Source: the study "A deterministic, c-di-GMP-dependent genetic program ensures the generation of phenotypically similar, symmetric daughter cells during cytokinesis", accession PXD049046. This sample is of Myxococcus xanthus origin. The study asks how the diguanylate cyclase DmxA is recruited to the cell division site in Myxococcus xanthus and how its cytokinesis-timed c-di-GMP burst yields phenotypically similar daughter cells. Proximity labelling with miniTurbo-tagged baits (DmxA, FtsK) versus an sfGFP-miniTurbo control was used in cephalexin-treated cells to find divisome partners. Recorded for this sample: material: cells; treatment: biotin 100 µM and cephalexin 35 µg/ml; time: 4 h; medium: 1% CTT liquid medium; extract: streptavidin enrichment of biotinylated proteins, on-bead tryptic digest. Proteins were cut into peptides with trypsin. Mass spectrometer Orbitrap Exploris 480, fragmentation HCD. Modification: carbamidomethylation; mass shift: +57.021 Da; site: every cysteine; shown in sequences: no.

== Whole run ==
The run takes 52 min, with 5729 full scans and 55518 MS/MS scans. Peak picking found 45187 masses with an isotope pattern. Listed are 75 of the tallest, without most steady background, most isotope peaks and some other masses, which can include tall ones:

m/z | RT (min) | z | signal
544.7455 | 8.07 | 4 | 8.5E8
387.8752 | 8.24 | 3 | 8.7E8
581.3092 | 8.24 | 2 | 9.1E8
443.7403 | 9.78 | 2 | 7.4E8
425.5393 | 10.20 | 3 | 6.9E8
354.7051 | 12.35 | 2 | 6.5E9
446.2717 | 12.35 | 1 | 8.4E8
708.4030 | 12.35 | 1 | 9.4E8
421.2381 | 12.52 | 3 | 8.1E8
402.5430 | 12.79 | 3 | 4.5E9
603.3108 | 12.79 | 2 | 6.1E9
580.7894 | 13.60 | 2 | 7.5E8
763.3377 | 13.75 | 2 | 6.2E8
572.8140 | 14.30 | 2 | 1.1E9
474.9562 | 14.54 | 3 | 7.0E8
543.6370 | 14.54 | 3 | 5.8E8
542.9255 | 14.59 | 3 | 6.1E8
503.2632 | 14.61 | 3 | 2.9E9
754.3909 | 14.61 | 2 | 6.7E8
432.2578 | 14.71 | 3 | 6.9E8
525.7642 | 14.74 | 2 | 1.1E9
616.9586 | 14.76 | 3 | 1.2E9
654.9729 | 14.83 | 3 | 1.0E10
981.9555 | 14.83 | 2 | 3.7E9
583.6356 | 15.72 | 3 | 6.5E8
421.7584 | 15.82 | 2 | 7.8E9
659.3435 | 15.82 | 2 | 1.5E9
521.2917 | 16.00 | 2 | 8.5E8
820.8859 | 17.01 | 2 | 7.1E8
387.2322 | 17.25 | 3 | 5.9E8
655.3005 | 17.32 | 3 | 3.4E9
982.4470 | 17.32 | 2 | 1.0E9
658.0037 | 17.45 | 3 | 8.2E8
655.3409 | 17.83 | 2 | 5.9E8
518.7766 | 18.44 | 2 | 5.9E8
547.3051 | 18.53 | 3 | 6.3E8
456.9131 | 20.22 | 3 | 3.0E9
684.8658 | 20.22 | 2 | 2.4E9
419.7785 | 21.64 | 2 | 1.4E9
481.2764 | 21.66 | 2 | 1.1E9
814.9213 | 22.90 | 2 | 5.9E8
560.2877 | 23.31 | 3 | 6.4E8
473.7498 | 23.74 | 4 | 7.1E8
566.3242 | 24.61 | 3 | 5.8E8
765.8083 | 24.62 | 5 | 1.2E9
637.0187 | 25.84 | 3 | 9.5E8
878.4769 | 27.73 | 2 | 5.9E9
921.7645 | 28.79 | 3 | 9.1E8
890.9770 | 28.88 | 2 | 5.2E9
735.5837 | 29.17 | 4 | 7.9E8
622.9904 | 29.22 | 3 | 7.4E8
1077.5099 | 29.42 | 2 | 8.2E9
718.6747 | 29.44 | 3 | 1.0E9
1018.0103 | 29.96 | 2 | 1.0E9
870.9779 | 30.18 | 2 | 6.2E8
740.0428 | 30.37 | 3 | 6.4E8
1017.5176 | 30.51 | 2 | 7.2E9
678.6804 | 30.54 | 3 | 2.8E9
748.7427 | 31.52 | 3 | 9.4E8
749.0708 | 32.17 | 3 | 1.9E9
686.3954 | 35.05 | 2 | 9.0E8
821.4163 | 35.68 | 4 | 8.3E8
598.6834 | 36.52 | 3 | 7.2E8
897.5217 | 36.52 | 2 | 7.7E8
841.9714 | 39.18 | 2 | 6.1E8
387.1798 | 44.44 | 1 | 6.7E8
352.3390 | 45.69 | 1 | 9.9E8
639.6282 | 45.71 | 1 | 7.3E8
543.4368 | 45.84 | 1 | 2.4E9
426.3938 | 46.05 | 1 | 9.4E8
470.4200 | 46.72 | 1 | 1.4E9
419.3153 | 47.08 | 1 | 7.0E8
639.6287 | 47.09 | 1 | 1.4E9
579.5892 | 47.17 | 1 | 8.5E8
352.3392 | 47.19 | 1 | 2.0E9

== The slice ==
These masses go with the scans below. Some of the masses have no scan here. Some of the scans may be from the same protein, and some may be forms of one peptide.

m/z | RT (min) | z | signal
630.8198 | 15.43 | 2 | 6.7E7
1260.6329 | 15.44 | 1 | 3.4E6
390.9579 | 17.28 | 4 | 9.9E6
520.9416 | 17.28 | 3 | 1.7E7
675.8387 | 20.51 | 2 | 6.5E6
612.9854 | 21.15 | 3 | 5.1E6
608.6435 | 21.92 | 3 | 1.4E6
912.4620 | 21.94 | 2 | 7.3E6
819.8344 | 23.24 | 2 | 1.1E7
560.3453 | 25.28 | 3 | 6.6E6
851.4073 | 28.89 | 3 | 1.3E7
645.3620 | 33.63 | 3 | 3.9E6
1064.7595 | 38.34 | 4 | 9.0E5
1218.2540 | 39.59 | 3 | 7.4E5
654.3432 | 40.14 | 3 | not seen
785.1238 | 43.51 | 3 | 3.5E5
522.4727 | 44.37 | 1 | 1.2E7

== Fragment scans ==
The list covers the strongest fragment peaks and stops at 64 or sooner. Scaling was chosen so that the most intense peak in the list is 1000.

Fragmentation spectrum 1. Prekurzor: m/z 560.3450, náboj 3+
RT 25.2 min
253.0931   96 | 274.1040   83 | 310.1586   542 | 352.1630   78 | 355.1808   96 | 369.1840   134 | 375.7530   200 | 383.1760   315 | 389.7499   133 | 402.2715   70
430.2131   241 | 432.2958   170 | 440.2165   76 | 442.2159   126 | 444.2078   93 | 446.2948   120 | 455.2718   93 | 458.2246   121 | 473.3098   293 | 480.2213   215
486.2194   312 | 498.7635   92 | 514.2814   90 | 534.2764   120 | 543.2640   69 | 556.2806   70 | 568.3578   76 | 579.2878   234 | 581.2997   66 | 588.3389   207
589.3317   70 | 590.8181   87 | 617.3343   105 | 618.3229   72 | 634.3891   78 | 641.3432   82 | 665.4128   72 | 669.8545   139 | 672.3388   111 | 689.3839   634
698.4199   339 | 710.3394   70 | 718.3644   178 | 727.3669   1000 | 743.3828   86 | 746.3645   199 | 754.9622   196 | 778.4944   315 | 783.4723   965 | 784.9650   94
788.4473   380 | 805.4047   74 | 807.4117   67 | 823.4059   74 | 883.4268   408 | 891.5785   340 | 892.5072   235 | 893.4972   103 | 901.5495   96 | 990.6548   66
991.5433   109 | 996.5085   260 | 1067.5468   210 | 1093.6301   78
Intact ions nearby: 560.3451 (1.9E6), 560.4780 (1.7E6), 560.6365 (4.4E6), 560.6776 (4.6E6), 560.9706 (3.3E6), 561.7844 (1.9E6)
What each peak is:
389.7499	b7++
402.2715	y4
446.2948	b8++
455.2718	int. GIQR
473.3098	y5
568.3578	b5
588.3389	y6
634.3891	y12++
665.4128	b6
689.3839	y7
698.4199	y13++
754.9622	y14++
778.4944	b7
783.4723	y15++
788.4473	y8
891.5785	b8
990.6548	b9
Proposed peptide: LGIQRPLLVTDAGVVK
ID confidence: 0.99
Other candidates: none found
Source protein: Alcohol dehydrogenase (BHS09_28165, A0AAE6G3W1)

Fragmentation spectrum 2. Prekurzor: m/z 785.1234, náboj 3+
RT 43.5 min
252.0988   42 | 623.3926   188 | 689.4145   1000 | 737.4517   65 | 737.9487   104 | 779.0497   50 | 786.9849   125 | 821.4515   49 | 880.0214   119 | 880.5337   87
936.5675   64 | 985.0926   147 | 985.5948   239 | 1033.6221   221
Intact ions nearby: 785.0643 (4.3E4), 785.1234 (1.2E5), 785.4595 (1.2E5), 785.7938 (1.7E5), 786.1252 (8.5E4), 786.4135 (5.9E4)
What each peak is:
623.3926	y11++
689.4145	y18+++
737.4517	y13++
737.9487	y13++ isotope
786.9849	y14++
880.0214	y15++
936.5675	y16++
985.0926	y17++
985.5948	y17++ isotope
1033.6221	y18++
Proposed peptide: MGVPPLWVLDVPGLRPLLPQR
ID confidence: 0.90
Other candidates: none found
Source protein: Pentapeptide repeat protein (MXAN_5913, Q1CZX3)

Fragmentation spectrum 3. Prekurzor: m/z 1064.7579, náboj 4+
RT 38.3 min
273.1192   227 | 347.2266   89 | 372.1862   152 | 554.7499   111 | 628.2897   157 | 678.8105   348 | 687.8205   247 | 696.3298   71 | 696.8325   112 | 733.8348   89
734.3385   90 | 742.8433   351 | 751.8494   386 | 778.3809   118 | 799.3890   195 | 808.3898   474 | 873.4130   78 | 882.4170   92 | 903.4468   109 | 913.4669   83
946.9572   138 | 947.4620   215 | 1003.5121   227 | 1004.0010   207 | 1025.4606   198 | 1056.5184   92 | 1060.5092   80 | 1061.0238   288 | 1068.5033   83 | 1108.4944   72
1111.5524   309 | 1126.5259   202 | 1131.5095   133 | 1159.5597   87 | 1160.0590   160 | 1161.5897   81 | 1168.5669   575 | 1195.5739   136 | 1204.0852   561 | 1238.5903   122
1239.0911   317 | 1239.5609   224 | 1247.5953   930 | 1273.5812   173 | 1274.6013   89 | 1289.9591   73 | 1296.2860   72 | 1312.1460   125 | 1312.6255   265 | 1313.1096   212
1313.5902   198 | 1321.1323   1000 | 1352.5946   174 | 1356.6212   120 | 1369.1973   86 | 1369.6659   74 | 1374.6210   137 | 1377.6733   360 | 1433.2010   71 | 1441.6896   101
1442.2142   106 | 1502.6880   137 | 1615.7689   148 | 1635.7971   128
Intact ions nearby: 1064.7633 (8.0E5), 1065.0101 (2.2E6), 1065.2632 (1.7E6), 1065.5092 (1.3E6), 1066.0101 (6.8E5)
What each peak is:
273.1192	b3
347.2266	y3
372.1862	b4
554.7499	b12-H2O++
628.2897	b13-H2O++
678.8105	b14-H2O++
687.8205	b14++
742.8433	b15-H2O++
751.8494	b15++
778.3809	y6
799.3890	b16-H2O++
808.3898	b16++
873.4130	b17-NH3++
903.4468	y16++
946.9572	y17++
947.4620	y17++ isotope
1003.5121	y18++
1025.4606	b11
1060.5092	precursor-NH3++++
1061.0238	y19++
1068.5033	b21++
1108.4944	b12-H2O
1111.5524	y20++
1126.5259	b12
1159.5597	y21-H2O++
1160.0590	y21-NH3++
1168.5669	y21++
1195.5739	y22-NH3++
1204.0852	y22++
1238.5903	y23-H2O++
1239.0911	y23-NH3++
1247.5953	y23++
1273.5812	b13
1312.1460	y24-H2O++
1312.6255	y24-NH3++
1321.1323	y24++
1352.5946	y11
1356.6212	b14-H2O
1374.6210	b14
1377.6733	y25++
1433.2010	y26-NH3++
1441.6896	y26++
1502.6880	b15
1615.7689	b16
1635.7971	y14
Proposed peptide: SGQVATDHTGATFTQLFSANTDLSGLGLIGSEWDRCDLSK
ID confidence: 0.99
Other candidates: none found
Source protein: Pentapeptide repeat protein (MXAN_5913, Q1CZX3)

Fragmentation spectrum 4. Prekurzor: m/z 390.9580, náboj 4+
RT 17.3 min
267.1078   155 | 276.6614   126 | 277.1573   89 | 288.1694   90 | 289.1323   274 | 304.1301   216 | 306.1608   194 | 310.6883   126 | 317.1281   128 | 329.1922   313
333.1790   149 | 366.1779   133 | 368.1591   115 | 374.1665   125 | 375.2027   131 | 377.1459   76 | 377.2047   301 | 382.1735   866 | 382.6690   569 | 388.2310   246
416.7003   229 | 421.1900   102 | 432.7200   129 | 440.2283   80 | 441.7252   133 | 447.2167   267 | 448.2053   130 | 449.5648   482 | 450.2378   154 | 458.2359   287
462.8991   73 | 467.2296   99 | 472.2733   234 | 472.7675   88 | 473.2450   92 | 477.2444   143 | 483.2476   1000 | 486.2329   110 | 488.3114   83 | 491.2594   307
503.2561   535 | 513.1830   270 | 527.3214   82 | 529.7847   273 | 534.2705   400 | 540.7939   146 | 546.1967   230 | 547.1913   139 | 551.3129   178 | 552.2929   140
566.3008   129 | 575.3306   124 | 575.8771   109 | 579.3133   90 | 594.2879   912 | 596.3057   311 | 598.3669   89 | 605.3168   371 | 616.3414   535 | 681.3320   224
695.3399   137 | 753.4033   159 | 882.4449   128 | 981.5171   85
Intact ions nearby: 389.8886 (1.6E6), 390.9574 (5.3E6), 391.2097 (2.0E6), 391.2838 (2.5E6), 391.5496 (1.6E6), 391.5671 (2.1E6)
What each peak is:
366.1779	int. HEV
368.1591	int. THE
375.2027	y3
377.2047	y6++
432.7200	y7-H2O++
441.7252	y7++
449.5648	y11+++
462.8991	b12+++
473.2450	b8++
483.2476	y12+++
486.2329	y4-NH3
491.2594	y8++
503.2561	y4
529.7847	b9++
540.7939	y9++
596.3057	y10-H2O++
605.3168	y10++
616.3414	y5
753.4033	y6
882.4449	y7
981.5171	y8
Proposed peptide: LTHEVVEHLQEAR
ID confidence: 0.99
Other candidates: none found
Source protein: Pentapeptide repeat protein (MXAN_5913, Q1CZX3)

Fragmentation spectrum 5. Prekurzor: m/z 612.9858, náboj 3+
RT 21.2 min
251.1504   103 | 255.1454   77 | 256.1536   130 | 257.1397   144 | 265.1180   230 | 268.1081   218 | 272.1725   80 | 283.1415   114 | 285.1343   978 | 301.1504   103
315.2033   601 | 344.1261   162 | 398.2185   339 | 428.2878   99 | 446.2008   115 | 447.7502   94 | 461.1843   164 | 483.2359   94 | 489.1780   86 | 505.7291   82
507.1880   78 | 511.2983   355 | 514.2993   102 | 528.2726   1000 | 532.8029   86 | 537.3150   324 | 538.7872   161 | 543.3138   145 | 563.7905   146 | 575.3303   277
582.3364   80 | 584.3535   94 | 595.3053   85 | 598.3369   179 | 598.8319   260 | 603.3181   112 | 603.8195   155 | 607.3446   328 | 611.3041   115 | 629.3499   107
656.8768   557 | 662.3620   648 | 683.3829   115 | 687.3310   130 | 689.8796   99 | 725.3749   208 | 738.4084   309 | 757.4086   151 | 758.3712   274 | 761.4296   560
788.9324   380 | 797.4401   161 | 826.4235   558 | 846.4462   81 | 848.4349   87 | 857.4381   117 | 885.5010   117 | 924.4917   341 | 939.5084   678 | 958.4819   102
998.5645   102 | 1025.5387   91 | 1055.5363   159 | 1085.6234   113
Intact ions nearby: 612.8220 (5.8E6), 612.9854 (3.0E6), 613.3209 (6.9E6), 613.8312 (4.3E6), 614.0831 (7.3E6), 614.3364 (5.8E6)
What each peak is:
315.2033	y3
344.1261	b3-H2O
428.2878	y4
507.1880	b4-H2O
543.3138	y10++
598.3369	y11-H2O++
598.8319	y11-NH3++
607.3446	y11++
656.8768	y12++
738.4084	y13++
757.4086	y7
788.9324	y14++
885.5010	y8
1085.6234	y10
Proposed peptide: EMTYVQSLKAEEIPAK
ID confidence: 0.99
Other candidates: none found
Source protein: Pentapeptide repeat protein (MXAN_5913, Q1CZX3)
Looks chimeric with: FHLTGMPPAPR [z=2] - y2 272.1725, b2 285.1343, b3 398.2185, y5 537.3150, b6 687.3310, y7 725.3749, y8 826.4235, y9 939.5084

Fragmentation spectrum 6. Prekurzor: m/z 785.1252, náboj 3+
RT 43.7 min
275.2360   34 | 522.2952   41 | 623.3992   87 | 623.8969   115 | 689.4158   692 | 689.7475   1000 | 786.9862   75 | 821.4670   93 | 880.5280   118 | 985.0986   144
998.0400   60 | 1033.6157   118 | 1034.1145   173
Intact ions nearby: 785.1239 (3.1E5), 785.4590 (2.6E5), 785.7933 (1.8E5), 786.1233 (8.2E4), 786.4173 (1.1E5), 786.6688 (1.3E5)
Same precursor as scan 2 and at about the same time. Shared peaks include scan 2's y11++, y14++, y17++, y18++ and y18+++.
What each peak is:
623.3992	y11++
623.8969	y11++ isotope
689.4158	y18+++
689.7475	y18+++ isotope
786.9862	y14++
985.0986	y17++
1033.6157	y18++
1034.1145	y18++ isotope
Proposed peptide: MGVPPLWVLDVPGLRPLLPQR
ID confidence: 0.60
Other candidates: anything else, probability 0.40
Source protein: Pentapeptide repeat protein (MXAN_5913, Q1CZX3), if the peptide is right

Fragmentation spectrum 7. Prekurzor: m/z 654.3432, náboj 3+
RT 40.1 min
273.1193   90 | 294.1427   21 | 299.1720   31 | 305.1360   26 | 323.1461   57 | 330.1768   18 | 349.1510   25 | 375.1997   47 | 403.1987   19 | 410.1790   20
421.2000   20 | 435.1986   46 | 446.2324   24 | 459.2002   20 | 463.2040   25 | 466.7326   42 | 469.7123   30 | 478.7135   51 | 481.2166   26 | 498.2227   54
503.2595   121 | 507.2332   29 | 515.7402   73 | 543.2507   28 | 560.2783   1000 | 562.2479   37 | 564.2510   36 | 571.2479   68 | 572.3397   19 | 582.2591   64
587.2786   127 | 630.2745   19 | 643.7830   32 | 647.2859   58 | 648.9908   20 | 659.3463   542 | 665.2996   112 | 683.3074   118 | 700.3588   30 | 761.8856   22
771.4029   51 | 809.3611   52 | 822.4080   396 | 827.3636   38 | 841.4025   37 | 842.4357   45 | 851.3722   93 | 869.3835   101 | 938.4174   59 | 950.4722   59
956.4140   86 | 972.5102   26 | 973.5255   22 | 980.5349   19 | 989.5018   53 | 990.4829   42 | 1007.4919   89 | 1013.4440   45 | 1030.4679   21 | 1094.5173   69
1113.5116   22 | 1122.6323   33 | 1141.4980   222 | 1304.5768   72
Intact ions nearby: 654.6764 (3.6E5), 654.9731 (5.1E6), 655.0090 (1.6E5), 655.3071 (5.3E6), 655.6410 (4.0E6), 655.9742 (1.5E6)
What each peak is:
294.1427	y5++
299.1720	b3
375.1997	y3
587.2786	y5
700.3588	y6
771.4029	y7
842.4357	y8
972.5102	b9
989.5018	y9
Proposed peptide: NALLEGFQVFAALPDEAR
ID confidence: 0.90
Other candidates: none found
Source protein: Pentapeptide repeat protein (MXAN_5913, Q1CZX3)
Looks chimeric with: NAHSATTWSGQYVGGAEAR [z=3] - b3 323.1461, b4 410.1790, y4 446.2324, b5 481.2166, y5 503.2595, y6 560.2783, b6 582.2591, y7 659.3463, b7 683.3074, y8 822.4080, b8 869.3835, y9 950.4722, y10 1007.4919, b10 1013.4440, y11 1094.5173, b11 1141.4980

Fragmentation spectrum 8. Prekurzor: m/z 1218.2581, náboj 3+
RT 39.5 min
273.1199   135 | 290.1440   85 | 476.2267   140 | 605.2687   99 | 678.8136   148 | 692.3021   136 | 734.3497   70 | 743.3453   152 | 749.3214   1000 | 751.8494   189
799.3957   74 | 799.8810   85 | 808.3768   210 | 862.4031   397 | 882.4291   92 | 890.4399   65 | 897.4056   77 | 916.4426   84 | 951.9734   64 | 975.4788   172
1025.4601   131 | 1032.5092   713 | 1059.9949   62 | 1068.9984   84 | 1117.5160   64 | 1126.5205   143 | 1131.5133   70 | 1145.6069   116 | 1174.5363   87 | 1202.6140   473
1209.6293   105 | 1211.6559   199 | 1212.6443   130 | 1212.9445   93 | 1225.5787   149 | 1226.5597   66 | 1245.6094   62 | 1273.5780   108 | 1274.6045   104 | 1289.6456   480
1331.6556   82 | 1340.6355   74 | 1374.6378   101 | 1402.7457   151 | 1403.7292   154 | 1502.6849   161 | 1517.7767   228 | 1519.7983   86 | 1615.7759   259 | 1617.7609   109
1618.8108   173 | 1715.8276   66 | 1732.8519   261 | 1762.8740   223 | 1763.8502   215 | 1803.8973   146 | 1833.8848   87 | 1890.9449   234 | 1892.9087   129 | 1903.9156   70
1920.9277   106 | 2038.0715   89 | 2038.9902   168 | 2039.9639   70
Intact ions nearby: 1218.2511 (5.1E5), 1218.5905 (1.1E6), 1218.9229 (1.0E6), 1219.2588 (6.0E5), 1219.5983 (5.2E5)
Relative to scan 3, the neutral mass is about 603.25 Da lighter. The peaks in common include scan 3's b11, b12, b13, b14, b15, b15++, b16 and b16++.
What each peak is:
273.1199	b3
290.1440	y2
476.2267	y3
605.2687	y4
678.8136	b14-H2O++
692.3021	y5
743.3453	b15-NH3++
749.3214	y6
751.8494	b15++
799.3957	b16-H2O++
799.8810	b16-NH3++
808.3768	b16++
862.4031	y7
897.4056	b9
916.4426	b18-H2O++
975.4788	y8
1025.4601	b11
1032.5092	y9
1059.9949	b21-NH3++
1117.5160	b22-NH3++
1126.5205	b12
1145.6069	y10
1202.6140	y11
1273.5780	b13
1289.6456	y12
1374.6378	b14
1402.7457	y13
1502.6849	b15
1517.7767	y14
1615.7759	b16
1618.8108	y15
1715.8276	y16-NH3
1732.8519	y16
1762.8740	b17
1803.8973	y17
1890.9449	y18
1892.9087	a19
1903.9156	b19-NH3
1920.9277	b19
Proposed peptide: SGQVATDHTGATFTQLFSANTDLSGLGLIGSEWDR
ID confidence: 0.99
Other candidates: none found
Source protein: Pentapeptide repeat protein (MXAN_5913, Q1CZX3)

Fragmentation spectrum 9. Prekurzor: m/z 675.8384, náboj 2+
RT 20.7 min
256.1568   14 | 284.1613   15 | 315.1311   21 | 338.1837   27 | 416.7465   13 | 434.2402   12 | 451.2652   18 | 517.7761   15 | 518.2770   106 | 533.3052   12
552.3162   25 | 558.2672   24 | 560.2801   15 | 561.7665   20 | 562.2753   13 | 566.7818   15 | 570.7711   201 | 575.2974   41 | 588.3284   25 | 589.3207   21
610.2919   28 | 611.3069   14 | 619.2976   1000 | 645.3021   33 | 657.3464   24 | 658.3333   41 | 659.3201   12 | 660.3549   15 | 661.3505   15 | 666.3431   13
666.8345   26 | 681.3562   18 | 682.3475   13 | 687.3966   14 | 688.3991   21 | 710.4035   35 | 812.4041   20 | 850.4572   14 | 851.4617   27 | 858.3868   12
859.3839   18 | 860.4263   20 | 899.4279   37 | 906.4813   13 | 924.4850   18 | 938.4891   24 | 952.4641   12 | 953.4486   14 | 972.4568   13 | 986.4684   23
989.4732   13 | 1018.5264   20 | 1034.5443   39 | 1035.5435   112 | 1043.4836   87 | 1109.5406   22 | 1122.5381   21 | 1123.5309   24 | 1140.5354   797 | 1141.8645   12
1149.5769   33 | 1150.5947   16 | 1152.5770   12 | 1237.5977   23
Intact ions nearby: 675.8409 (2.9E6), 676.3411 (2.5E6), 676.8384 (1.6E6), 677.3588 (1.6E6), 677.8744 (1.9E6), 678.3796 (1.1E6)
What each peak is:
338.1837	y2
434.2402	b5-H2O
451.2652	y3
552.3162	y4
561.7665	y10-H2O++
570.7711	y10++
610.2919	y11-H2O++
619.2976	y11++
666.8345	precursor-H2O++
681.3562	y5
812.4041	y6
899.4279	y7
986.4684	y8
1043.4836	y9
1122.5381	y10-H2O
1140.5354	y10
1237.5977	y11
Proposed peptide: LPPGSSMETLYR
ID confidence: 0.99
Other candidates: none found
Source protein: Pentapeptide repeat protein (MXAN_5913, Q1CZX3)

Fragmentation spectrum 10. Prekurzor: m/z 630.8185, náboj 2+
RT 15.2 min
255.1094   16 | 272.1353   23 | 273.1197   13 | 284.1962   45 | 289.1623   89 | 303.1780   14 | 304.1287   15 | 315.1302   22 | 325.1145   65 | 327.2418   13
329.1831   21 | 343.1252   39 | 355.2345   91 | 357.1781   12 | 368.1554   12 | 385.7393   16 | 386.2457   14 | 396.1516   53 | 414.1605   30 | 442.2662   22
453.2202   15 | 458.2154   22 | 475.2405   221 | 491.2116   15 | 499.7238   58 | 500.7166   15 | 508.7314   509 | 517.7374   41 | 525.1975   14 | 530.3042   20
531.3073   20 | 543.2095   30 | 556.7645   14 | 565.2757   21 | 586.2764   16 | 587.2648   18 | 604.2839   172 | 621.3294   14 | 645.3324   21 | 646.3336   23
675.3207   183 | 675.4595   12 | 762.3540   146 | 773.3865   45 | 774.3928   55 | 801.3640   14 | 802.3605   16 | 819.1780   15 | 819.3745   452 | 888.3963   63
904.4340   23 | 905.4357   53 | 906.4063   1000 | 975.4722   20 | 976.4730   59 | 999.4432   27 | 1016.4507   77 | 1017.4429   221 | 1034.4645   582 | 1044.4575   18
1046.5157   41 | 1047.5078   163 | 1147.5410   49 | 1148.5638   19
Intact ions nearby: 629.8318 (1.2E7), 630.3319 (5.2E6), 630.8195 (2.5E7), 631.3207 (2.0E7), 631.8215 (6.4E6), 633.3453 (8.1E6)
What each peak is:
255.1094	int. QSG-H2O
272.1353	y2-NH3
273.1197	int. QSG
289.1623	y2
327.2418	a3
329.1831	int. LQS
355.2345	b3
442.2662	b4
458.2154	y3-NH3
475.2405	y3
508.7314	y9-H2O++
517.7374	y9++
565.2757	y10-H2O++
586.2764	y4-H2O
604.2839	y4
675.3207	y5
762.3540	y6
801.3640	y7-H2O
819.3745	y7
888.3963	y8-H2O
906.4063	y8
1016.4507	y9-H2O
1017.4429	y9-NH3
1034.4645	y9
1147.5410	y10
Proposed peptide: LLQSGSAEWNR
ID confidence: 0.99
Other candidates: none found
Source protein: Pentapeptide repeat protein (MXAN_5913, Q1CZX3)
Looks chimeric with: LVAAMQDNIQR [z=2] - b3 284.1962, y2 303.1780, y4 530.3042, y5 645.3324, y6 773.3865, y7 904.4340, y8 975.4722

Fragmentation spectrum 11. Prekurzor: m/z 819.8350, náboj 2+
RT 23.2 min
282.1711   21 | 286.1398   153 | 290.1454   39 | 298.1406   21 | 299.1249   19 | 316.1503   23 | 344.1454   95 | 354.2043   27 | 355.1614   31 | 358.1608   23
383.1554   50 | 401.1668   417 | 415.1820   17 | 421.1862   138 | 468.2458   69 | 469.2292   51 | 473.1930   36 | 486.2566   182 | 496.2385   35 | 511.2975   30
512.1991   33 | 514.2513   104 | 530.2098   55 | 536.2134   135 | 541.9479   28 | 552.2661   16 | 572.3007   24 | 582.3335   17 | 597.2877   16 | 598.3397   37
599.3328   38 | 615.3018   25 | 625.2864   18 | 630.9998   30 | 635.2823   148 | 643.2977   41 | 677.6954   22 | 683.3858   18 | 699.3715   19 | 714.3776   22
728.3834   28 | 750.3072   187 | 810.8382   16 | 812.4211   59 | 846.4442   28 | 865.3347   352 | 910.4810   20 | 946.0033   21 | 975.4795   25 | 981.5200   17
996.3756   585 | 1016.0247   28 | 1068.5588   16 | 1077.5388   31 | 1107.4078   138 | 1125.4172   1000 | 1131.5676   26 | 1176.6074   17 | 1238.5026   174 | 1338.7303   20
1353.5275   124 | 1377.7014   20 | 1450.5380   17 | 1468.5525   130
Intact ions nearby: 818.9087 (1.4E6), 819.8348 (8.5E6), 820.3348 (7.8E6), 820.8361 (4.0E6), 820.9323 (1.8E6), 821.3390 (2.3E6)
What each peak is:
286.1398	b3
290.1454	y2
344.1454	int. LDD
358.1608	int. DIE
383.1554	b4-H2O
401.1668	b4
421.1862	y3
486.2566	a5
496.2385	b5-H2O
514.2513	b5
536.2134	y4
615.3018	a6
625.2864	b6-H2O
635.2823	y5
643.2977	b6
750.3072	y6
865.3347	y7
996.3756	y8
1107.4078	y9-H2O
1125.4172	y9
1238.5026	y10
1353.5275	y11
1450.5380	y12-H2O
1468.5525	y12
Proposed peptide: GLDDIEMDDVDMDR
ID confidence: 0.99
Other candidates: none found
Source protein: Pentapeptide repeat protein (MXAN_5913, Q1CZX3)
Looks chimeric with: RGQGPETTIVHHAAPAPVAASVGVEYTAPAAPR [z=4] - y5 511.2975, y6 582.3335, y7 683.3858, y8 846.4442, b11 1176.6074

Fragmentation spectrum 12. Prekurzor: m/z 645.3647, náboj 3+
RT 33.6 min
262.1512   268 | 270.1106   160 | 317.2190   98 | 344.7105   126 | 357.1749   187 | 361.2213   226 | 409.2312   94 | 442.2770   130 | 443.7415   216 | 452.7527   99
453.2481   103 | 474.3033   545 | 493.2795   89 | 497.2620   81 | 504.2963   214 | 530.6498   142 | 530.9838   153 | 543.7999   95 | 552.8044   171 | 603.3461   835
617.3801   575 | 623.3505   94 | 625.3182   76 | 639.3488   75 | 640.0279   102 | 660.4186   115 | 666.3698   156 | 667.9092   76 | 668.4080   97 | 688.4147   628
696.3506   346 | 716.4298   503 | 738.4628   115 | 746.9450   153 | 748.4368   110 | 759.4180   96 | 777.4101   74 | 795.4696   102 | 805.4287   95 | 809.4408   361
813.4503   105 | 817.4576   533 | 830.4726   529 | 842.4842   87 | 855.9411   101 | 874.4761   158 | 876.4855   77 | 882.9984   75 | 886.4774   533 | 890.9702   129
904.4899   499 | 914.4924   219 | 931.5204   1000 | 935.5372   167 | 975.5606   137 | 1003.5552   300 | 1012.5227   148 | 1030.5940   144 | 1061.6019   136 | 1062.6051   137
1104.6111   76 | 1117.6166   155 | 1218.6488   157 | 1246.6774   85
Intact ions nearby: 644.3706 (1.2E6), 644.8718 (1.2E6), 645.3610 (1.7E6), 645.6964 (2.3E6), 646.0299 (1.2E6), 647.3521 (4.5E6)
What each peak is:
262.1512	y2
344.7105	b6++
357.1749	int. NLE
361.2213	y3
409.2312	b7++
443.7415	b8-H2O++
452.7527	b8++
474.3033	y4
493.2795	b9-H2O++
504.2963	b4
543.7999	b10-H2O++
552.8044	b10++
603.3461	y5
617.3801	b5
660.4186	a6
666.3698	b12++
688.4147	b6
716.4298	y6
813.4503	y7-NH3
817.4576	b7
830.4726	y7
886.4774	b8-H2O
904.4899	b8
914.4924	y8-NH3
931.5204	y8
975.5606	a9
1003.5552	b9
1030.5940	y9
1104.6111	b10
1117.6166	y10
1218.6488	b11
Proposed peptide: RLAYLAESVTNLELVSR
ID confidence: 0.99
Other candidates: none found
Source protein: Pentapeptide repeat protein (MXAN_5913, Q1CZX3)

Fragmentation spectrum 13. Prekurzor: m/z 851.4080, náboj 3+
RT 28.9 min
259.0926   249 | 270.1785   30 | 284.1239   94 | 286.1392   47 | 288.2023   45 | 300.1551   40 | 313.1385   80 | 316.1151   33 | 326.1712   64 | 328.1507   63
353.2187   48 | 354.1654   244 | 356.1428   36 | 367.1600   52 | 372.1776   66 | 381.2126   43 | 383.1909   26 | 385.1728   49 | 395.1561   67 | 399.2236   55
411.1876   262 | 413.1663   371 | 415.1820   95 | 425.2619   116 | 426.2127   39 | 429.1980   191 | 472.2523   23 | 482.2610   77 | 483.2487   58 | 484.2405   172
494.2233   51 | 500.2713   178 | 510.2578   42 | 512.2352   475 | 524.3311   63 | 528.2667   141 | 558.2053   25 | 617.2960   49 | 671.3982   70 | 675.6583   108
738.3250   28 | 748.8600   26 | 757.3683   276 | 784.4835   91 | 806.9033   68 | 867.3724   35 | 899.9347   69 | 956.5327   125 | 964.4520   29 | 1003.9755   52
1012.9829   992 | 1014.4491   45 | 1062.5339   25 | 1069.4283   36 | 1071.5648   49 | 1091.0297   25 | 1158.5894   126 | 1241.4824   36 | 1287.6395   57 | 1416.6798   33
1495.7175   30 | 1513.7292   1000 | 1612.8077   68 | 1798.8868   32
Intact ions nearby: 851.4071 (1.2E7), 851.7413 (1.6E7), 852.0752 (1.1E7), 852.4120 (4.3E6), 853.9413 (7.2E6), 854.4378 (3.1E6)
What each peak is:
259.0926	b2
284.1239	int. PEG
286.1392	int. GEV
288.2023	y2
300.1551	int. ELG
316.1151	int. EGE
326.1712	int. VPE
354.1654	b3-H2O
356.1428	int. PEE
372.1776	b3
383.1909	int. GVPE
399.2236	int. ELGV
411.1876	b4-H2O
413.1663	int. PEGE
415.1820	int. EGEV
425.2619	y3
429.1980	b4
500.2713	a5
510.2578	b5-H2O
512.2352	int. PEGEV
524.3311	y4
528.2667	b5
558.2053	int. PEESD
671.3982	y5
748.8600	y13-NH3++
757.3683	y13++
784.4835	y6
806.9033	y14++
899.9347	y16++
956.5327	y8
964.4520	y17++
1003.9755	y18-H2O++
1012.9829	y18++
1071.5648	y9
1091.0297	y20++
1158.5894	y10
1287.6395	y11
1416.6798	y12
1495.7175	y13-H2O
1513.7292	y13
1612.8077	y14
Proposed peptide: EELGVPEGEVPEESDGDLFVHLR
ID confidence: 0.99
Other candidates: none found
Source protein: Pentapeptide repeat protein (MXAN_5913, Q1CZX3)

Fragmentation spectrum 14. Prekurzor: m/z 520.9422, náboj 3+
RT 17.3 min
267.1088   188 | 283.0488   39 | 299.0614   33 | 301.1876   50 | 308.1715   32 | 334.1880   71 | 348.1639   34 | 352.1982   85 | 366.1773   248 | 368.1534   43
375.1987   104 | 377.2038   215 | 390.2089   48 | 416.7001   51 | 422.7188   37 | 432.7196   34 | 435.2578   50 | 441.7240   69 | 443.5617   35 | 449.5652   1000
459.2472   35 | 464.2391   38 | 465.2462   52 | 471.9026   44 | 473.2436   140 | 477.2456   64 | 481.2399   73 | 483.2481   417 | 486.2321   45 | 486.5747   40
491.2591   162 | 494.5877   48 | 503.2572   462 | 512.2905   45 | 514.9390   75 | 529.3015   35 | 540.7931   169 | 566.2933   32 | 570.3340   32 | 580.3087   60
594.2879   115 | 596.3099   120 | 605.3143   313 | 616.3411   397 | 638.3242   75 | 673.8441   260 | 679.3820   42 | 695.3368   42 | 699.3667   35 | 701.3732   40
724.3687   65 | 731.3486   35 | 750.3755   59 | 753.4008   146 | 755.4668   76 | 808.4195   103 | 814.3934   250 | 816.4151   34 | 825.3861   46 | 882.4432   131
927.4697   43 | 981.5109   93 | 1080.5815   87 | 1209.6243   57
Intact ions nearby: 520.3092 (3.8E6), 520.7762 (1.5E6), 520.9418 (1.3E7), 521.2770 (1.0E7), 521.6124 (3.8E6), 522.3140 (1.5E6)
Same neutral mass as scan 4, in a different charge state and at about the same time. Recurring here: scan 4's y7, y7++, y8, y8++, y9++, y10++, y11+++ and y12+++.
What each peak is:
267.1088	int. HE
334.1880	b3-H2O
348.1639	int. HEV-H2O
352.1982	b3
366.1773	int. HEV
368.1534	int. THE
375.1987	y3
377.2038	y6++
432.7196	y7-H2O++
441.7240	y7++
449.5652	y11+++
464.2391	b8-H2O++
465.2462	int. HEVV
473.2436	b8++
481.2399	b4
483.2481	y12+++
486.2321	y4-NH3
491.2591	y8++
503.2572	y4
514.9390	precursor-H2O+++
540.7931	y9++
580.3087	b5
596.3099	y10-H2O++
605.3143	y10++
616.3411	y5
673.8441	y11++
679.3820	b6
724.3687	y12++
753.4008	y6
808.4195	b7
882.4432	y7
927.4697	b8-H2O
981.5109	y8
1080.5815	y9
1209.6243	y10
Proposed peptide: LTHEVVEHLQEAR
ID confidence: 0.99
Other candidates: none found
Source protein: Pentapeptide repeat protein (MXAN_5913, Q1CZX3)

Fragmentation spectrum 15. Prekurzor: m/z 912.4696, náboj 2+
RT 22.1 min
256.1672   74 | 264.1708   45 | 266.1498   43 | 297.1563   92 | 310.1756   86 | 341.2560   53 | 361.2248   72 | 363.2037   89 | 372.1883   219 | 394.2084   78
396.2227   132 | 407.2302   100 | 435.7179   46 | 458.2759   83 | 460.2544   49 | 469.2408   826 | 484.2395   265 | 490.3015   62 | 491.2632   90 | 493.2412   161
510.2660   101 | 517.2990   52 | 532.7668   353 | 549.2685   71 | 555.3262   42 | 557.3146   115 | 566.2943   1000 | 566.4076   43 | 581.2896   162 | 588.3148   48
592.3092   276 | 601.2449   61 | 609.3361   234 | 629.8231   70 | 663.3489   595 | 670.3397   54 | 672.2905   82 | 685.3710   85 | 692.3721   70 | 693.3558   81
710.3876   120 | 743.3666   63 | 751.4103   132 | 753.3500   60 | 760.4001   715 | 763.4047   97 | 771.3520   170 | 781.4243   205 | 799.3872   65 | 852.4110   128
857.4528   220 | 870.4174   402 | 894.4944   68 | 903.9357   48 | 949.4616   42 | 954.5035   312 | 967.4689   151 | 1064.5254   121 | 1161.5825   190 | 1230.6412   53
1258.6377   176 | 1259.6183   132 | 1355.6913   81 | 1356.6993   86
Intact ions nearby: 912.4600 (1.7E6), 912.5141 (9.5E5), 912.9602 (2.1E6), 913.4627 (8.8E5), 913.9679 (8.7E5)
What each peak is:
256.1672	b3
266.1498	int. APP
297.1563	int. PAQ
363.2037	int. APPP
372.1883	y4
394.2084	int. PPAQ
460.2544	int. PPPPA
469.2408	y5
491.2632	int. PPPAQ
549.2685	y6-NH3
566.2943	y6
588.3148	int. PPPPAQ
663.3489	y7
670.3397	b7
743.3666	y8-NH3
760.4001	y8
799.3872	b8
852.4110	b9-H2O
857.4528	y9
870.4174	b9
903.9357	precursor-NH3++
949.4616	b10-H2O
954.5035	y10
967.4689	b10
1064.5254	b11
1161.5825	b12
1230.6412	a13
1258.6377	b13
1355.6913	b14
1356.6993	b14 isotope
Proposed peptide: VVGLDGEEAPPPPPPPAQG
ID confidence: 0.90
Other candidates: none found
Source protein: Pentapeptide repeat protein (MXAN_5913, Q1CZX3)

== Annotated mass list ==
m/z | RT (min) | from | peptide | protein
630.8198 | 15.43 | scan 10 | LLQSGSAEWNR | Pentapeptide repeat protein (Q1CZX3)
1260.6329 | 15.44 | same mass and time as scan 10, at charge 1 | LLQSGSAEWNR | Pentapeptide repeat protein (Q1CZX3)
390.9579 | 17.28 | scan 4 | LTHEVVEHLQEAR | Pentapeptide repeat protein (Q1CZX3)
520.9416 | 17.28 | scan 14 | LTHEVVEHLQEAR | Pentapeptide repeat protein (Q1CZX3)
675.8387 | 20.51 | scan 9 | LPPGSSMETLYR | Pentapeptide repeat protein (Q1CZX3)
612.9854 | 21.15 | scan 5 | EMTYVQSLKAEEIPAK | Pentapeptide repeat protein (Q1CZX3)
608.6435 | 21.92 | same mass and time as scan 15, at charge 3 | VVGLDGEEAPPPPPPPAQG | Pentapeptide repeat protein (Q1CZX3)
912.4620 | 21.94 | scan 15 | VVGLDGEEAPPPPPPPAQG | Pentapeptide repeat protein (Q1CZX3)
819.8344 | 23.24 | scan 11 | GLDDIEMDDVDMDR | Pentapeptide repeat protein (Q1CZX3)
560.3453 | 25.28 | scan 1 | LGIQRPLLVTDAGVVK | Alcohol dehydrogenase (A0AAE6G3W1)
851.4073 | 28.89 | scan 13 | EELGVPEGEVPEESDGDLFVHLR | Pentapeptide repeat protein (Q1CZX3)
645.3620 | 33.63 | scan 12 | RLAYLAESVTNLELVSR | Pentapeptide repeat protein (Q1CZX3)
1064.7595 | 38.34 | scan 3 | SGQVATDHTGATFTQLFSANTDLSGLGLIGSEWDRCDLSK | Pentapeptide repeat protein (Q1CZX3)
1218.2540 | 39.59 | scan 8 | SGQVATDHTGATFTQLFSANTDLSGLGLIGSEWDR | Pentapeptide repeat protein (Q1CZX3)
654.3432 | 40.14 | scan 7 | NALLEGFQVFAALPDEAR | Pentapeptide repeat protein (Q1CZX3)
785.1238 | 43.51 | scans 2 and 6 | MGVPPLWVLDVPGLRPLLPQR | Pentapeptide repeat protein (Q1CZX3)
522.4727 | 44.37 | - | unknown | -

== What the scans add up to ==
- Scans 2, 3, 4, 5, 7, 8, 9, 10, 11, 12, 13, 14 and 15: 12 peptides of Pentapeptide repeat protein (MXAN_5913, Q1CZX3). These scans cover residues 24-34, 38-77, 125-157, 207-239, 326-338, 384-401, 404-420, 442-457 and 464-486 of its 502 residues. Scan 6 may belong here too.